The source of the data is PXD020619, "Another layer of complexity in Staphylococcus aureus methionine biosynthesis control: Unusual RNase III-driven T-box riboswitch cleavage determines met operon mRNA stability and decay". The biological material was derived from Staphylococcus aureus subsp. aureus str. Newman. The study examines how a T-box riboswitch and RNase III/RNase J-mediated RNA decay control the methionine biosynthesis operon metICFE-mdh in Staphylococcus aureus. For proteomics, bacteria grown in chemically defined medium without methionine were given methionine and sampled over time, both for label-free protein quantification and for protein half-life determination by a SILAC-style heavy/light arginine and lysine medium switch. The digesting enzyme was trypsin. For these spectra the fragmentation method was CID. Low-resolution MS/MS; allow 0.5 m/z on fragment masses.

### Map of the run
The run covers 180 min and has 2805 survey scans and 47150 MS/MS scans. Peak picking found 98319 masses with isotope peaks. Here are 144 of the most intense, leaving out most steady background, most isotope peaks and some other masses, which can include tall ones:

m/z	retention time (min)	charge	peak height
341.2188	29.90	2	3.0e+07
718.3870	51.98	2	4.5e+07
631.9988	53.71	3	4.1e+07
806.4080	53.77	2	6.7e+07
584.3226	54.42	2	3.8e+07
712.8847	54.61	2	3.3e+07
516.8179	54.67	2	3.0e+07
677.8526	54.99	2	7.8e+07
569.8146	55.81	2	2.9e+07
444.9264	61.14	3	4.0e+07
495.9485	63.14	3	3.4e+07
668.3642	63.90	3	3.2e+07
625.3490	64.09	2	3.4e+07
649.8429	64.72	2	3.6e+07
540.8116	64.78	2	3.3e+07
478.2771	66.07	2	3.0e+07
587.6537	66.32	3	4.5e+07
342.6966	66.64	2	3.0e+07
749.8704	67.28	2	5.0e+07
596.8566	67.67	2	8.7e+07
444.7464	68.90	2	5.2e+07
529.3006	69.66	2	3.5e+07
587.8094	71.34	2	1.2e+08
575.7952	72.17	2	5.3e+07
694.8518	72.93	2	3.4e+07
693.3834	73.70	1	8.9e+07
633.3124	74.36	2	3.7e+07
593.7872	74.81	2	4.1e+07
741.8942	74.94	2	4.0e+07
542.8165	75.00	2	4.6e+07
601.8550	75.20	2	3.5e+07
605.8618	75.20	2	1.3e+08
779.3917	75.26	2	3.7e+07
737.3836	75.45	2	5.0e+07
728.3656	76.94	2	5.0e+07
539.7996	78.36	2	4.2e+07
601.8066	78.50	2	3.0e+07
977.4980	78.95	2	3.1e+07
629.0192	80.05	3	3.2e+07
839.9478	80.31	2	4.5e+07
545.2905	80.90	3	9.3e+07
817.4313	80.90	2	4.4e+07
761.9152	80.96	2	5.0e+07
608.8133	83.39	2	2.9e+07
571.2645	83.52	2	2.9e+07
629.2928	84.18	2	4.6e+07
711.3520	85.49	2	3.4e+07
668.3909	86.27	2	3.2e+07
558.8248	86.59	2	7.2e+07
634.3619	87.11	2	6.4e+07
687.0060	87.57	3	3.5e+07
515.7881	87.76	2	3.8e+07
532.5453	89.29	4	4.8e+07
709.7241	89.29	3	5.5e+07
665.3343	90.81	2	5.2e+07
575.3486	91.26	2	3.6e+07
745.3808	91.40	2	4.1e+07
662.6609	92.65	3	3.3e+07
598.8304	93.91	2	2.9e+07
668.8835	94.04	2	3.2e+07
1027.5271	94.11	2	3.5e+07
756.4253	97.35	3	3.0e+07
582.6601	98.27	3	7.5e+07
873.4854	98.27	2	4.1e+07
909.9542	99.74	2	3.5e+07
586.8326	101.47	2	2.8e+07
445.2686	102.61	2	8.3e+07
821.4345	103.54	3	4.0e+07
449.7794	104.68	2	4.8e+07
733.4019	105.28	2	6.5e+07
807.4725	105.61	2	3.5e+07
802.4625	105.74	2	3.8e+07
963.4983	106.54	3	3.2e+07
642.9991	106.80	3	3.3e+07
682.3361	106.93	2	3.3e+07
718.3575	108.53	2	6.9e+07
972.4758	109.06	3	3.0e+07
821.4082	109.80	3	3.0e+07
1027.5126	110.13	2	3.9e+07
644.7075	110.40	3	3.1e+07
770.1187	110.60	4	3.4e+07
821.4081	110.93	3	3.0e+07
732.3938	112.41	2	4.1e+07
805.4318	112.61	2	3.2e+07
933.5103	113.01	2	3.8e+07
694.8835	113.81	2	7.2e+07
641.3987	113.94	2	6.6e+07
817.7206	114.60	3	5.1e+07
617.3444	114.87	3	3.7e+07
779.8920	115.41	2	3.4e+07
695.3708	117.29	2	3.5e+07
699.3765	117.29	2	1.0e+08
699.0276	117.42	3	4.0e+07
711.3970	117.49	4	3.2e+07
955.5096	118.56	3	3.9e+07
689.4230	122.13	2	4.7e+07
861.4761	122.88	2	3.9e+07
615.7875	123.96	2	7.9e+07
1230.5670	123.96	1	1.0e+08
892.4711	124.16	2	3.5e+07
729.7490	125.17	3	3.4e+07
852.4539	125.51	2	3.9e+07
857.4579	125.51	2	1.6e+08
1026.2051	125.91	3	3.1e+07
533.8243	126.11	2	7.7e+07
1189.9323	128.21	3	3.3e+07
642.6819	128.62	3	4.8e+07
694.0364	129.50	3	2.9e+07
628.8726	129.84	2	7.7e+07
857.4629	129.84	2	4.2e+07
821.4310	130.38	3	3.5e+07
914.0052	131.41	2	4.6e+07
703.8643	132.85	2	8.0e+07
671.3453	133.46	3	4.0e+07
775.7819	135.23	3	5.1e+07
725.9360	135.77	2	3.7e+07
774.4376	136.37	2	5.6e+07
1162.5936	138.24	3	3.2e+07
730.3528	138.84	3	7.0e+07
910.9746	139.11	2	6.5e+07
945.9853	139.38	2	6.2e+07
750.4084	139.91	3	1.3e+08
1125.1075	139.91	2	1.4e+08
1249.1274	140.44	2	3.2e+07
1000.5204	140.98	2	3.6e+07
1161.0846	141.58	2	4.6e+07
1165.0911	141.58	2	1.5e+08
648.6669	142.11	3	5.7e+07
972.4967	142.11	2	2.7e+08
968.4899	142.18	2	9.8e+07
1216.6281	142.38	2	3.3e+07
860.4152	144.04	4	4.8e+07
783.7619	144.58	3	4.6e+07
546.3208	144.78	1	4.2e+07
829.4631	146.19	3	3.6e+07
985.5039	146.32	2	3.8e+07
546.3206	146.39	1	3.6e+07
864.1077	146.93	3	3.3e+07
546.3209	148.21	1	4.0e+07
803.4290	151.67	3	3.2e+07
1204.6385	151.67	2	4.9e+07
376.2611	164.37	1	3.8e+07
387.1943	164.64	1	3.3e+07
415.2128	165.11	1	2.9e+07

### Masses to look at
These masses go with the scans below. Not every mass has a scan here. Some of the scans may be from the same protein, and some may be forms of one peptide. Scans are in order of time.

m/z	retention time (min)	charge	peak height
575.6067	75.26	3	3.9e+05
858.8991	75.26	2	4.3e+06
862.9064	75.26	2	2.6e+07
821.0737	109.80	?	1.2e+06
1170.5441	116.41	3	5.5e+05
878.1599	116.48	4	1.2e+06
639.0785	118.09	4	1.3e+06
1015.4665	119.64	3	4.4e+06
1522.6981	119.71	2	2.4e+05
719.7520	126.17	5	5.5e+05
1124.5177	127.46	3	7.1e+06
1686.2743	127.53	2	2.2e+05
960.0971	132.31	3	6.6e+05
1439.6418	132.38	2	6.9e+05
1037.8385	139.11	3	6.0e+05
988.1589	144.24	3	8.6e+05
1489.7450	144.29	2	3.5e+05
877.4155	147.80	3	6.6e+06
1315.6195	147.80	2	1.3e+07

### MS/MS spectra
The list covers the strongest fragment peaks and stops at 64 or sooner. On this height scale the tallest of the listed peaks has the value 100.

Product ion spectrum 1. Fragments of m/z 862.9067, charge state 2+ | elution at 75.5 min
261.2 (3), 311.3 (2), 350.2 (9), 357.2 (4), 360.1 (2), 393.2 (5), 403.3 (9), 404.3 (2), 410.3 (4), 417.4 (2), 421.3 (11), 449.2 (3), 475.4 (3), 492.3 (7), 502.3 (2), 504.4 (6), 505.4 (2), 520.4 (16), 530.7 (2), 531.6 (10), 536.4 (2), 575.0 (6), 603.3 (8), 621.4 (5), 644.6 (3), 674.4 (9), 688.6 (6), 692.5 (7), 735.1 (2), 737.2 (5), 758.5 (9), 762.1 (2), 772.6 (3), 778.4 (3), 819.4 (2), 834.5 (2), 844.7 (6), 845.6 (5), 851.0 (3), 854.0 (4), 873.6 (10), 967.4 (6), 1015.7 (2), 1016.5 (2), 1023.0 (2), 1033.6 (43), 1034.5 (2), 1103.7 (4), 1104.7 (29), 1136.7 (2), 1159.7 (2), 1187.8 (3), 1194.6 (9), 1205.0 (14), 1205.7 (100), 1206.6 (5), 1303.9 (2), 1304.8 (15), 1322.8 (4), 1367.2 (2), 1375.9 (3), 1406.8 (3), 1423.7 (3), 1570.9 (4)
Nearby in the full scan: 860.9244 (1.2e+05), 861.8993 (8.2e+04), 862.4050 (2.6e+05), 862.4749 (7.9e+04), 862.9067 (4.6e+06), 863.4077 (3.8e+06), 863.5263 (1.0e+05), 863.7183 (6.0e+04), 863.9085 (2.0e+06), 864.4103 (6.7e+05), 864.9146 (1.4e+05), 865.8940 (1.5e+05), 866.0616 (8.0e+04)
Possible peptides:
1. YADAVTAC[+57.0215]DNIQTFK[+8.0142], 99%
Interpreted peaks:
mz,ion
1205.7,y10
1033.6,y8
1104.7,y9
520.4,b5
1304.8,y11
421.3,b4
531.6,y4
873.6,y7
350.2,b3
403.3,b4-H2O or y3
674.4,b7-H2O
758.5,y6
1194.6,b11
603.3,b6-H2O or y10++
692.5,b7
688.6,y12++
967.4,b9
393.2,a4
621.4,b6
1206.6,y10 13C
1322.8,b12
1570.9,b14
1423.7,b13
1375.9,y12
1187.8,y10-H2O
1406.8,b13-NH3
644.6,y5
502.3,b5-H2O
834.5,b8-H2O
1015.7,y8-H2O
1034.5,y8 13C

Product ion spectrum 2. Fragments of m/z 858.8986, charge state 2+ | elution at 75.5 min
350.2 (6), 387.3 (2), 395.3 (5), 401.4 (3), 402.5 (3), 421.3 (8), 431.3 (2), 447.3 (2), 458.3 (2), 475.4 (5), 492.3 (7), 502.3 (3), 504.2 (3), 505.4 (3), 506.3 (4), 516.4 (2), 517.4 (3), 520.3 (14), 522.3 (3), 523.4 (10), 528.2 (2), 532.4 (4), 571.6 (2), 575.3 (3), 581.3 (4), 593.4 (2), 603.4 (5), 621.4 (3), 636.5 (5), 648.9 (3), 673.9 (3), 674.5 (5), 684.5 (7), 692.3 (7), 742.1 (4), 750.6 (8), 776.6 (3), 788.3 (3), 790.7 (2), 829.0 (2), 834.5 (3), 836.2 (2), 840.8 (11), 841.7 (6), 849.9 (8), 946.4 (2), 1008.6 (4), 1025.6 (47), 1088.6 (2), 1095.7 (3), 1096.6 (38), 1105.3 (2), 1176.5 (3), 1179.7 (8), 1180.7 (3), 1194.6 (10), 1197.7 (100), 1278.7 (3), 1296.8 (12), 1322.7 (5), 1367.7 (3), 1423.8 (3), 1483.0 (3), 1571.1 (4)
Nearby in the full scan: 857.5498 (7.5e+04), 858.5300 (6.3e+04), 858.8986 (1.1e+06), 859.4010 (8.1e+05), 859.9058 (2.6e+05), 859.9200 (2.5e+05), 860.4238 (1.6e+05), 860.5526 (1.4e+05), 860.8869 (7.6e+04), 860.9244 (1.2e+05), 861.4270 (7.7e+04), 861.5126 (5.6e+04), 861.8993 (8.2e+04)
Compared with scan 1, this peptide measures about 8.02 Da lighter. Shared peaks include that scan's b3, b4, b5, b6, b7, b11, b12 and b13. Moved by the same mass: that scan's y4 to 523.4, y5 to 636.5, y6 to 750.6, y8 to 1025.6, y9 to 1096.6.
Possible peptides:
1. YADAVTAC[+57.0215]DNIQTFK, 99%
Interpreted peaks:
mz,ion
1197.7,y10
1025.6,y8
1096.6,y9
520.3,b5
1296.8,y11
1194.6,b11
523.4,y4
421.3,b4
750.6,y6
1179.7,y10-H2O
692.3,b7
684.5,y12++
492.3,a5
350.2,b3
636.5,y5
674.5,b7-H2O
603.4,b6-H2O
1322.7,b12
395.3,y3
742.1,y13++
506.3,y4-NH3
1008.6,y8-NH3
1176.5,b11-H2O
1423.8,b13
505.4,y4-H2O
621.4,b6
1278.7,y11-H2O
834.5,b8-H2O
1367.7,y12
502.3,b5-H2O
648.9,y11++
593.4,a6

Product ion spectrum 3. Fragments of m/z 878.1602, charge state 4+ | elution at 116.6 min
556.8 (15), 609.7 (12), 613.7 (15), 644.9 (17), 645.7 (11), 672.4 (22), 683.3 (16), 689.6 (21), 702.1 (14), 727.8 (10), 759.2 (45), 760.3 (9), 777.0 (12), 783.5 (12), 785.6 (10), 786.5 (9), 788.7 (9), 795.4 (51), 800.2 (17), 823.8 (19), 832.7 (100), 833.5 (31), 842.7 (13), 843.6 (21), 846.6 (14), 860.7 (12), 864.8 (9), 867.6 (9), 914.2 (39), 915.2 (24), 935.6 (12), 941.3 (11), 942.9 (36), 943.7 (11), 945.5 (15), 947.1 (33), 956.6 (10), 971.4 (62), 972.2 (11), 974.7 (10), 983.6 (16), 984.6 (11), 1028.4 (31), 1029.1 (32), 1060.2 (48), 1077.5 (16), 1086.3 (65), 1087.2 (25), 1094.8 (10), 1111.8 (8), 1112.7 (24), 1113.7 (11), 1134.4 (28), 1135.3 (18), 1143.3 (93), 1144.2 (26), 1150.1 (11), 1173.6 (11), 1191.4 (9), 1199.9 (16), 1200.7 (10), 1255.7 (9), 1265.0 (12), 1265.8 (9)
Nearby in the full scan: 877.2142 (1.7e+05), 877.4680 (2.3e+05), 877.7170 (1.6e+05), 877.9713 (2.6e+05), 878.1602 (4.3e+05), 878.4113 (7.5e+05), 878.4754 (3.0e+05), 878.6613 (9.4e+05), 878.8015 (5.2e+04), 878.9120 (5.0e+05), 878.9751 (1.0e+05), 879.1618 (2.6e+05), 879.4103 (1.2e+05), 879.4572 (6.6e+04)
Possible peptides:
1. LDEKGEPTLELNDDGGYFDLAPTDLGENC[+57.0215]RR, 90%
Interpreted peaks:
mz,ion
832.7,y14++
1143.3,y20++
1086.3,y19++
971.4,y17++
759.2,y13++
914.2,y15++
942.9,y16++
947.1,y25+++
1028.4,y18++
1112.7,b10 or b30+++
672.4,b6
983.6,b9
556.8,b10++
842.7,b16++
984.6,b9 13C
727.8,b13++
785.6,b14++
1111.8,b20++

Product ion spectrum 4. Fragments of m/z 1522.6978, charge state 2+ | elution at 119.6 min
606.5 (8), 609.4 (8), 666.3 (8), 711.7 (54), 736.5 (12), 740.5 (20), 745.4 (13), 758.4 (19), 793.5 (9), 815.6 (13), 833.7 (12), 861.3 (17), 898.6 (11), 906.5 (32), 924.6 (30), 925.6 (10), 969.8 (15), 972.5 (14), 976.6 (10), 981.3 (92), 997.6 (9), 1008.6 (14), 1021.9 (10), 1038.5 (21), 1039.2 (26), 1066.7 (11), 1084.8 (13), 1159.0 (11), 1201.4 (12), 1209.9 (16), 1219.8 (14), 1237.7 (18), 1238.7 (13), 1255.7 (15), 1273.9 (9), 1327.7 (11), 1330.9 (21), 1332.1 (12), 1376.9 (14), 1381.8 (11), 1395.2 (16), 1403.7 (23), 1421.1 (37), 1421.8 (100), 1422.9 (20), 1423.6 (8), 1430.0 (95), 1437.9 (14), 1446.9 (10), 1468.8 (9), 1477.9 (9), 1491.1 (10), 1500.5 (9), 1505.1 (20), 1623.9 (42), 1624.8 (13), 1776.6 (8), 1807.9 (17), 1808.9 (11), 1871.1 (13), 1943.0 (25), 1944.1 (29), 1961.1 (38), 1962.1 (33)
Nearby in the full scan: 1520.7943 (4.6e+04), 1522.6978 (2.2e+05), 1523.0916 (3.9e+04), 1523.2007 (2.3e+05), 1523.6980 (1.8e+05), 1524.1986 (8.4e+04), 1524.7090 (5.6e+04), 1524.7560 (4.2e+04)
Possible peptides:
1. GEPTLELNDDGGYFDLAPTDLGENC[+57.0215]R[+10.0083]R[+10.0083], 90%
Interpreted peaks:
mz,ion
1421.8,y12
1430.0,y25++
981.3,y17++
1623.9,b15
1961.1,y17
1962.1,y17 13C
924.6,y7
1944.1,y17-H2O 13C
1943.0,y17-H2O
1038.5,y18++
1330.9,y23++
740.5,b7
1422.9,y12 13C
1237.7,y10
1807.9,b17
1209.9,y21++
1219.8,y10-H2O
1238.7,y10 13C
1624.8,b15 13C
736.5,y5-H2O
1808.9,b17 13C
925.6,y7 13C
793.5,y6-H2O
609.4,b6-H2O

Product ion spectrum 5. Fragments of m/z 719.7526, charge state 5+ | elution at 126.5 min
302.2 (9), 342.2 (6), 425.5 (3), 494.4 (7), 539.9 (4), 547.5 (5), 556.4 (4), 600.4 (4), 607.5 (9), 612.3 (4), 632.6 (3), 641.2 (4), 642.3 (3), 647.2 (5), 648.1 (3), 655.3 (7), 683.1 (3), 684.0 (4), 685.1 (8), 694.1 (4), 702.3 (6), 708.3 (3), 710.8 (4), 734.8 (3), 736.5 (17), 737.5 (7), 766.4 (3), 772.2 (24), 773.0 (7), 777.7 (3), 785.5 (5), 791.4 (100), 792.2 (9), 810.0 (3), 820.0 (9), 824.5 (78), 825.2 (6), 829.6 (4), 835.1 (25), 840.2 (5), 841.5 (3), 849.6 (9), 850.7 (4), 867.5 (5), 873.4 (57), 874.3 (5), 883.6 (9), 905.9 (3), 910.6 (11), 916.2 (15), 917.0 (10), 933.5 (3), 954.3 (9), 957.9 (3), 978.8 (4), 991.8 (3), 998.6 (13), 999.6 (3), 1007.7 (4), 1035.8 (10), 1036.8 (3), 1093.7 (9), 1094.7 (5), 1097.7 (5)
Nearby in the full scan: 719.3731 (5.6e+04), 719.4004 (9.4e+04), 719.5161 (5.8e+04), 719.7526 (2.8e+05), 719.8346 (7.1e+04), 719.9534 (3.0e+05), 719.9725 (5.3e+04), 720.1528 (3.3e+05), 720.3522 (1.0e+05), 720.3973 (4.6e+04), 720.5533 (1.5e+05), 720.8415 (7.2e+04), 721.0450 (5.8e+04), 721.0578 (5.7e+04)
Possible peptides:
1. R[+10.0083]DIVLELEDMGFDIEASHHEVAPGQHEIDFK[+8.0142], 99%
Interpreted peaks:
mz,ion
791.4,y21+++
873.4,y23+++
835.1,y22+++
772.2,y20+++ or b13++
736.5,b6
916.2,y24+++
1093.7,b9
302.2,y2
607.5,b5
849.6,b7
737.5,b6 13C
494.4,b4
1094.7,b9 13C
850.7,b7 13C

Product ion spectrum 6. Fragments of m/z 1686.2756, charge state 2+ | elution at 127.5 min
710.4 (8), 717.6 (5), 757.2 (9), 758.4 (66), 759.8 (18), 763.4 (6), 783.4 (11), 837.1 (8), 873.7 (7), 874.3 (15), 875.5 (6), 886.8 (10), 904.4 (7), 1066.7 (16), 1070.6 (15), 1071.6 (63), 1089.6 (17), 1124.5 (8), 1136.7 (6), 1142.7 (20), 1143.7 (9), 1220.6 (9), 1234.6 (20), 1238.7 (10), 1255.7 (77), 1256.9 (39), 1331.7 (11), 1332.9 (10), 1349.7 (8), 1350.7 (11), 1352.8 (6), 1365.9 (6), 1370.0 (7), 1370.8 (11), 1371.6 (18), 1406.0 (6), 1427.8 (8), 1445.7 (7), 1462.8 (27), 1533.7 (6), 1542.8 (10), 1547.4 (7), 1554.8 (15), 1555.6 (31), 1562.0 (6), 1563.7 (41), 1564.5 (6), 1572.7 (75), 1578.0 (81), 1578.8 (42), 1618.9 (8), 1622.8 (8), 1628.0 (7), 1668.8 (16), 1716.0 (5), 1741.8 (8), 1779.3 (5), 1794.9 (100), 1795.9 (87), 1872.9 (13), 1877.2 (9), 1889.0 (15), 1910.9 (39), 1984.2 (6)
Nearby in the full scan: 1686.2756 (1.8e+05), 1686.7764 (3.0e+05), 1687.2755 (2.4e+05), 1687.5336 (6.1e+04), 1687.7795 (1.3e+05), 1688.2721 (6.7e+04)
Possible peptides:
1. LDEK[+8.0142]GEPTLELNDDGGYFDLAPTDLGENC[+57.0215]R[+10.0083], 90%
Interpreted peaks:
mz,ion
1794.9,y16
1795.9,y16 13C
1578.0,b14
1255.7,y11
1572.7,y28++
758.4,y6
1071.6,y9
1578.8,b14 13C
1256.9,y11 13C
1462.8,b13
1142.7,y10
1370.8,y12
1238.7,y11-NH3 or y22-H2O++
1143.7,y10 13C
1124.5,y10-H2O
873.7,y7
1445.7,b13-NH3
1352.8,y12-H2O

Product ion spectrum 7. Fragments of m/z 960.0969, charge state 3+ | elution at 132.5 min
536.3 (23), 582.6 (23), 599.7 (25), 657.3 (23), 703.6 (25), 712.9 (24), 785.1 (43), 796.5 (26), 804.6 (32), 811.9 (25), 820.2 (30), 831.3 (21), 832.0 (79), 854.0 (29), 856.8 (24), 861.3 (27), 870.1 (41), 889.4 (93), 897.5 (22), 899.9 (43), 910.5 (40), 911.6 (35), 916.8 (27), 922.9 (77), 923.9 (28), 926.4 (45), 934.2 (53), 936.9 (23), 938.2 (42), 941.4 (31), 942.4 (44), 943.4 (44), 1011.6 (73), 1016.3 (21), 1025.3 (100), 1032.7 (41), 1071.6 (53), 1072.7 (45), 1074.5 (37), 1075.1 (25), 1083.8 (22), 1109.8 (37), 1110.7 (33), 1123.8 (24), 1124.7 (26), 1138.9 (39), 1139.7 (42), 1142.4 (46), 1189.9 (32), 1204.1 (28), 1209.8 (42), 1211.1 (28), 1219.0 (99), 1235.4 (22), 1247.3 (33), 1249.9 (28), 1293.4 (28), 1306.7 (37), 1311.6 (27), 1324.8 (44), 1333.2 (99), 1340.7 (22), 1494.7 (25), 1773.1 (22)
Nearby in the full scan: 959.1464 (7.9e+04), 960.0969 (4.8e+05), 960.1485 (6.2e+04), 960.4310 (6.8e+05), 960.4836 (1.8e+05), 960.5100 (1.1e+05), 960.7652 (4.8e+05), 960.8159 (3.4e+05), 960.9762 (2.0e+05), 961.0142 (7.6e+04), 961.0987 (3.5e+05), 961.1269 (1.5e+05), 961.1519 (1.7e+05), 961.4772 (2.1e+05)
Possible peptides:
1. GEPTLELNDDGGYFDLAPTDLGENC[+57.0215]R[+10.0083], 55%
Interpreted peaks:
mz,ion
1071.6,y9
1142.4,y10
1072.7,y9 13C
536.3,y9++

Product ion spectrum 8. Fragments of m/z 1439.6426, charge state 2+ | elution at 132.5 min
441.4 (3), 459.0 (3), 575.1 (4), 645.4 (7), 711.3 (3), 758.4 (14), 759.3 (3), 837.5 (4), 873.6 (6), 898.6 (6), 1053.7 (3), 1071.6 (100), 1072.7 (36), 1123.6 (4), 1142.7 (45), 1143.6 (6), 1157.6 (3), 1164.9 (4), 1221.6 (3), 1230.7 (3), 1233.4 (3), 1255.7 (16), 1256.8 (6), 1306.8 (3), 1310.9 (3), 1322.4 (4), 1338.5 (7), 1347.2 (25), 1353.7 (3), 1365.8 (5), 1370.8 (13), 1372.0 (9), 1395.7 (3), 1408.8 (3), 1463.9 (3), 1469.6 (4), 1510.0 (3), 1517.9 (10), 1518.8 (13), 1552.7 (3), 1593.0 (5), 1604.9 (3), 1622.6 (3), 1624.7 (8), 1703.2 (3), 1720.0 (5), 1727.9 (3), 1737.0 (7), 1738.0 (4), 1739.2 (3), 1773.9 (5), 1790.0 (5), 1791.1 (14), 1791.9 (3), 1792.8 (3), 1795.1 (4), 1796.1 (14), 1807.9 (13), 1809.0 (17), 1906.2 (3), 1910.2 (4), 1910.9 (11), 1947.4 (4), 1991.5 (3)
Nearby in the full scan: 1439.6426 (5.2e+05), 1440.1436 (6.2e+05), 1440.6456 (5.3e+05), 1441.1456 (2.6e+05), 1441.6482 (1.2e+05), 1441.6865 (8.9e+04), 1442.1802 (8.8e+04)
Relative to scan 4, the neutral mass is about 166.11 Da lighter. Shared peaks include scan 4's b17. Shifted by that mass: that scan's y7 to 758.4 (y6 here), y10 to 1071.6 (y9 here), y12 to 1255.7 (y11 here), y17 to 1795.1 (y16 here).
Possible peptides:
1. GEPTLELNDDGGYFDLAPTDLGENC[+57.0215]R[+10.0083], 90%
Interpreted peaks:
mz,ion
1071.6,y9
1142.7,y10
1072.7,y9 13C
1809.0,b17 13C
1255.7,y11
758.4,y6
1791.1,b17-NH3
1370.8,y12
1807.9,b17
1517.9,y13
1737.0,b16
645.4,y5
873.6,y7
1143.6,y10 13C
1256.8,y11 13C
1790.0,b17-H2O
1123.6,b11-H2O
1795.1,y16
837.5,b8-NH3
759.3,y6 13C
1053.7,y9-H2O
1791.9,b17-NH3 13C
441.4,y3-H2O
1353.7,y12-NH3

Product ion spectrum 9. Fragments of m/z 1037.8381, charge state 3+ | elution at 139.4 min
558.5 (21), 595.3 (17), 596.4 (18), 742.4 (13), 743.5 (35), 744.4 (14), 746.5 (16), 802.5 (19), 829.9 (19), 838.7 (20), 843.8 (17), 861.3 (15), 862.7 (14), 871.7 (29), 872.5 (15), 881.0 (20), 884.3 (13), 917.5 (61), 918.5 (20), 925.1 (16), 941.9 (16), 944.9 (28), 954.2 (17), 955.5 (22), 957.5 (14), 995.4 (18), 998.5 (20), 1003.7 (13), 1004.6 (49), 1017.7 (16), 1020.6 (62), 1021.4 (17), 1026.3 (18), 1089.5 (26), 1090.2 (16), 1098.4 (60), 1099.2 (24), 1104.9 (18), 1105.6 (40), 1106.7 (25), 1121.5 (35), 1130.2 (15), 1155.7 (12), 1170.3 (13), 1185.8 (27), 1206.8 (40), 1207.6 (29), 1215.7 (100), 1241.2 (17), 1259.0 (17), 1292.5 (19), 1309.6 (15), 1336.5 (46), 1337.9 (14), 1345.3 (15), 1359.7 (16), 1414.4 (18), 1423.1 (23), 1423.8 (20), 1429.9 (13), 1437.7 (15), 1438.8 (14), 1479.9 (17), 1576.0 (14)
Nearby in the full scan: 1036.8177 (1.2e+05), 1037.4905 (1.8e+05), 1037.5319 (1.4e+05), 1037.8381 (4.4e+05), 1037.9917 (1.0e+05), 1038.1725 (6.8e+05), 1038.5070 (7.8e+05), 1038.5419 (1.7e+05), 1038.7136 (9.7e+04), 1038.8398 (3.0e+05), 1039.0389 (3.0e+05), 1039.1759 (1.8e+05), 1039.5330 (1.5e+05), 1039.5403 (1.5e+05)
Possible peptides:
1. GK[+8.0142]ENAFFDPNTEM[+15.9949]GLTETAYQFTAGVLK[+8.0142], 90%
Interpreted peaks:
mz,ion
917.5,b8
1098.4,y20++
1206.8,y11
1105.6,y10
743.5,y7
871.7,y8
1207.6,y11 13C
1106.7,y10 13C
838.7,b15++
918.5,b8 13C
802.5,b7
596.4,y6
941.9,y17++
872.5,y8 13C
744.4,y7 13C
1155.7,y21++

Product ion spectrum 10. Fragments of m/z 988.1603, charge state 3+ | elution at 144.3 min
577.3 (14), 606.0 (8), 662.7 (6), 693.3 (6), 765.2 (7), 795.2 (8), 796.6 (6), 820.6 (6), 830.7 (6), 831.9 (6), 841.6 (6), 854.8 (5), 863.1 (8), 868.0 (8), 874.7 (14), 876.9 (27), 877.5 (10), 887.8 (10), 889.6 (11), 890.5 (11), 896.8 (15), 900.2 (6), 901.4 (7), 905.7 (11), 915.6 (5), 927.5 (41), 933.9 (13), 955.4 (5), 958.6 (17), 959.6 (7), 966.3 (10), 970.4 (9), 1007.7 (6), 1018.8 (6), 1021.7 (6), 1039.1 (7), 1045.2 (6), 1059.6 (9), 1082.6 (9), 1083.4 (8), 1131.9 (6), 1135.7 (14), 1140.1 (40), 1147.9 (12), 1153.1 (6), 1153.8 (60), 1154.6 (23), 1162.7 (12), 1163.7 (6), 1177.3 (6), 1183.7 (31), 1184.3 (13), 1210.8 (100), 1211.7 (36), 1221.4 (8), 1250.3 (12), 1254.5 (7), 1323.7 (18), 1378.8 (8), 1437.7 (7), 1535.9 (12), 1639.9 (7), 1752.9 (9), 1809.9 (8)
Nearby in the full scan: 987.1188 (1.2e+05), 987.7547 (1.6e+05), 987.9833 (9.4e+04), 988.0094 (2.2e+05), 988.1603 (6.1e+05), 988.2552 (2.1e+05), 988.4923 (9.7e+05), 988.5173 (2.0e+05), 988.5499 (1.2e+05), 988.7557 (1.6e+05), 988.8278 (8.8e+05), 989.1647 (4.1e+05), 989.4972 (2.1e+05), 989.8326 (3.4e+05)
Possible peptides:
1. VLKEMEDLGFTDFNLGPEPEFFLFK, 90%
Interpreted peaks:
mz,ion
1210.8,y10
1153.8,y9
927.5,y7
1211.7,y10 13C
876.9,b15++
1154.6,y9 13C
1323.7,y11
958.6,b8
896.8,b16-H2O++
1135.7,y9-H2O
577.3,y9++
1162.7,b10
905.7,b16++
1059.6,y18++
1752.9,b15
606.0,y10++
868.0,b15-H2O++
1378.8,b12
1809.9,b16
901.4,y15++
1639.9,b14
959.6,b8 13C
1437.7,y12
1131.9,b20++
1163.7,b10 13C
820.6,b14++
1018.8,b18++
841.6,y14-H2O++
830.7,y6
955.4,y24+++

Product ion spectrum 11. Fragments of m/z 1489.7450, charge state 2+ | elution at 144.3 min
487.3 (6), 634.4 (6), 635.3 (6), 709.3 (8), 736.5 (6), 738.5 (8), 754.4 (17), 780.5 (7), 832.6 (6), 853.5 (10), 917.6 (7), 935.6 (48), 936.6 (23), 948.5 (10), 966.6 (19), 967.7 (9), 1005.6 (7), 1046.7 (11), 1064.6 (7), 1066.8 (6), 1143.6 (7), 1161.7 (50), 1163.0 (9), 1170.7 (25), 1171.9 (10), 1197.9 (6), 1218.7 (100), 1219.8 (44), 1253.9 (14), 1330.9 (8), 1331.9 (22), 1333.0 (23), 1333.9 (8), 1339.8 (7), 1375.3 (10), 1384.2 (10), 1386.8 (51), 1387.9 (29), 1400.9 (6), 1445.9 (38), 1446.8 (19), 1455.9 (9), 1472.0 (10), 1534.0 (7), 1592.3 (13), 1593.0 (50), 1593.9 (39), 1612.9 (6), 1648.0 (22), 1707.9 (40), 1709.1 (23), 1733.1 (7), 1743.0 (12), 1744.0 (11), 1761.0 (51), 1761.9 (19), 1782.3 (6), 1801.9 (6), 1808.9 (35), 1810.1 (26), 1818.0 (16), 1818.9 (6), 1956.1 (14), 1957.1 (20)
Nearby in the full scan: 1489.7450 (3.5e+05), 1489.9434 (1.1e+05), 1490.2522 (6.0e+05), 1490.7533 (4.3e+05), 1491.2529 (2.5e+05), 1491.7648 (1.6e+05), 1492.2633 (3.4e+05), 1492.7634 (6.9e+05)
Possible peptides:
1. VLK[+8.0142]EMEDLGFTDFNLGPEPEFFLFK[+8.0142], 99%
Interpreted peaks:
mz,ion
1218.7,y10
1761.0,b15
1386.8,b12
1161.7,y9
1593.0,y13
935.6,y7
1219.8,y10 13C
1707.9,y14
1593.9,y13 13C
1445.9,y12
1808.9,y15
1387.9,b12 13C
1810.1,y15 13C
1170.7,b10
936.6,y7 13C
1333.0,y11 13C
1709.1,y14 13C
1648.0,b14
1331.9,y11
1957.1,y16 13C
966.6,b8
1761.9,b15 13C
1446.8,y12 13C
1818.0,b16
1956.1,y16
1253.9,b11-H2O
1743.0,b15-H2O
1046.7,y8-H2O
853.5,b7
1171.9,b10 13C
948.5,b8-H2O
967.7,b8 13C
738.5,b6
709.3,y5
1005.6,b9-H2O
917.6,y7-H2O
1534.0,b13
1733.1,a15
1143.6,y9-H2O
1064.6,y8
1818.9,b16 13C

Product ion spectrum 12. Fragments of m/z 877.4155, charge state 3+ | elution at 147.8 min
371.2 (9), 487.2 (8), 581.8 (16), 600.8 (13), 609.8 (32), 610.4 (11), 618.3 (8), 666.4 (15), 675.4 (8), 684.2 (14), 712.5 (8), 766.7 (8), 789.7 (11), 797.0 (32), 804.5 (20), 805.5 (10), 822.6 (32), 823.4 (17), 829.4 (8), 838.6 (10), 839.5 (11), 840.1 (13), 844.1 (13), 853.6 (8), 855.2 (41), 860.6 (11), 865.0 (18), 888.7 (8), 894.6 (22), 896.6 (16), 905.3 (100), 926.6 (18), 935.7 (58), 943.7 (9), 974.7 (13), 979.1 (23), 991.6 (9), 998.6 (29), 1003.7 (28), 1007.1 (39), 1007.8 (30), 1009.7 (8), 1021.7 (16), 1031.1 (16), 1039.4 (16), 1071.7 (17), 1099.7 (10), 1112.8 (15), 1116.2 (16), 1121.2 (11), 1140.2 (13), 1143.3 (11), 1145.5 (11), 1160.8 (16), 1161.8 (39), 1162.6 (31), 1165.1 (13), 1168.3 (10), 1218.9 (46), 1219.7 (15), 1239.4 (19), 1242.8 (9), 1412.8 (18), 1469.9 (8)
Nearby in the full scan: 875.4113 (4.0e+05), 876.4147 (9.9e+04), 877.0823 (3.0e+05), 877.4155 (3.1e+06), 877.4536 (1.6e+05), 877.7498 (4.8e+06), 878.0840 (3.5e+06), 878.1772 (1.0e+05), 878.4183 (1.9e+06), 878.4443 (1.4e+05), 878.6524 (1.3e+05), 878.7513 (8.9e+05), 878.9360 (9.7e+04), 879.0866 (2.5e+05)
Against scan 11, this peptide measures about 348.25 Da lighter. Recurring here: scan 11's y7, y9 and y10. Moved by the same mass: that scan's b8 to 618.3 (b5 here), b10 to 822.6 (b7 here), b15 to 1412.8 (b12 here), b16 to 1469.9 (b13 here).
Possible peptides:
1. EMEDLGFTDFNLGPEPEFFLFK[+8.0142], 90%
Interpreted peaks:
mz,ion
905.3,y15++
935.7,y7
1218.9,y10
1161.8,y9
1007.1,y17++
822.6,b7
797.0,y13++
1162.6,y9 13C
804.5,b7-H2O
1412.8,b12
823.4,b7 13C
1219.7,y10 13C
666.4,y11++
1165.1,b20++
1121.2,y19++
839.5,b15-H2O++
1099.7,b19-H2O++
805.5,b7-H2O 13C
838.6,y6
1469.9,b13
618.3,b5
675.4,b6
487.2,b4-H2O

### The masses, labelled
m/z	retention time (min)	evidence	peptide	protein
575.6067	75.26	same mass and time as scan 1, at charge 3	YADAVTAC[+57.0215]DNIQTFK[+8.0142]	glnA
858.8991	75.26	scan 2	YADAVTAC[+57.0215]DNIQTFK	glnA
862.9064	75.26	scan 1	YADAVTAC[+57.0215]DNIQTFK[+8.0142]	glnA
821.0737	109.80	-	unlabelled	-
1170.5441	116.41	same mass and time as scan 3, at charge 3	LDEKGEPTLELNDDGGYFDLAPTDLGENC[+57.0215]RR	glnA
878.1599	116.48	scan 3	LDEKGEPTLELNDDGGYFDLAPTDLGENC[+57.0215]RR	glnA
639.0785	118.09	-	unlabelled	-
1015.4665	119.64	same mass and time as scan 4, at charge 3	GEPTLELNDDGGYFDLAPTDLGENC[+57.0215]R[+10.0083]R[+10.0083]	glnA
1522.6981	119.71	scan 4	GEPTLELNDDGGYFDLAPTDLGENC[+57.0215]R[+10.0083]R[+10.0083]	glnA
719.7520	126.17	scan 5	R[+10.0083]DIVLELEDMGFDIEASHHEVAPGQHEIDFK[+8.0142]	glnA
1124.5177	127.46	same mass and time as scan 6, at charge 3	LDEK[+8.0142]GEPTLELNDDGGYFDLAPTDLGENC[+57.0215]R[+10.0083]	glnA
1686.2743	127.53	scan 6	LDEK[+8.0142]GEPTLELNDDGGYFDLAPTDLGENC[+57.0215]R[+10.0083]	glnA
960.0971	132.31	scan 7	GEPTLELNDDGGYFDLAPTDLGENC[+57.0215]R[+10.0083] (uncertain)	glnA, if the peptide is right
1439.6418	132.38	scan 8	GEPTLELNDDGGYFDLAPTDLGENC[+57.0215]R[+10.0083]	glnA
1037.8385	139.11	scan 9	GK[+8.0142]ENAFFDPNTEM[+15.9949]GLTETAYQFTAGVLK[+8.0142]	glnA
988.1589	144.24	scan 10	VLKEMEDLGFTDFNLGPEPEFFLFK	glnA
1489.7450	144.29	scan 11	VLK[+8.0142]EMEDLGFTDFNLGPEPEFFLFK[+8.0142]	glnA
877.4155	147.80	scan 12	EMEDLGFTDFNLGPEPEFFLFK[+8.0142]	glnA
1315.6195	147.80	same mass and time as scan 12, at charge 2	EMEDLGFTDFNLGPEPEFFLFK[+8.0142]	glnA

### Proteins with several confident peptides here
- Scans 1, 2, 3, 4, 5, 6, 8, 9, 10, 11 and 12: 9 peptides of Glutamine synthetase (glnA, P0A040). These scans cover residues 117-217 and 255-282 of its 446 residues. Scan 7 may belong here too.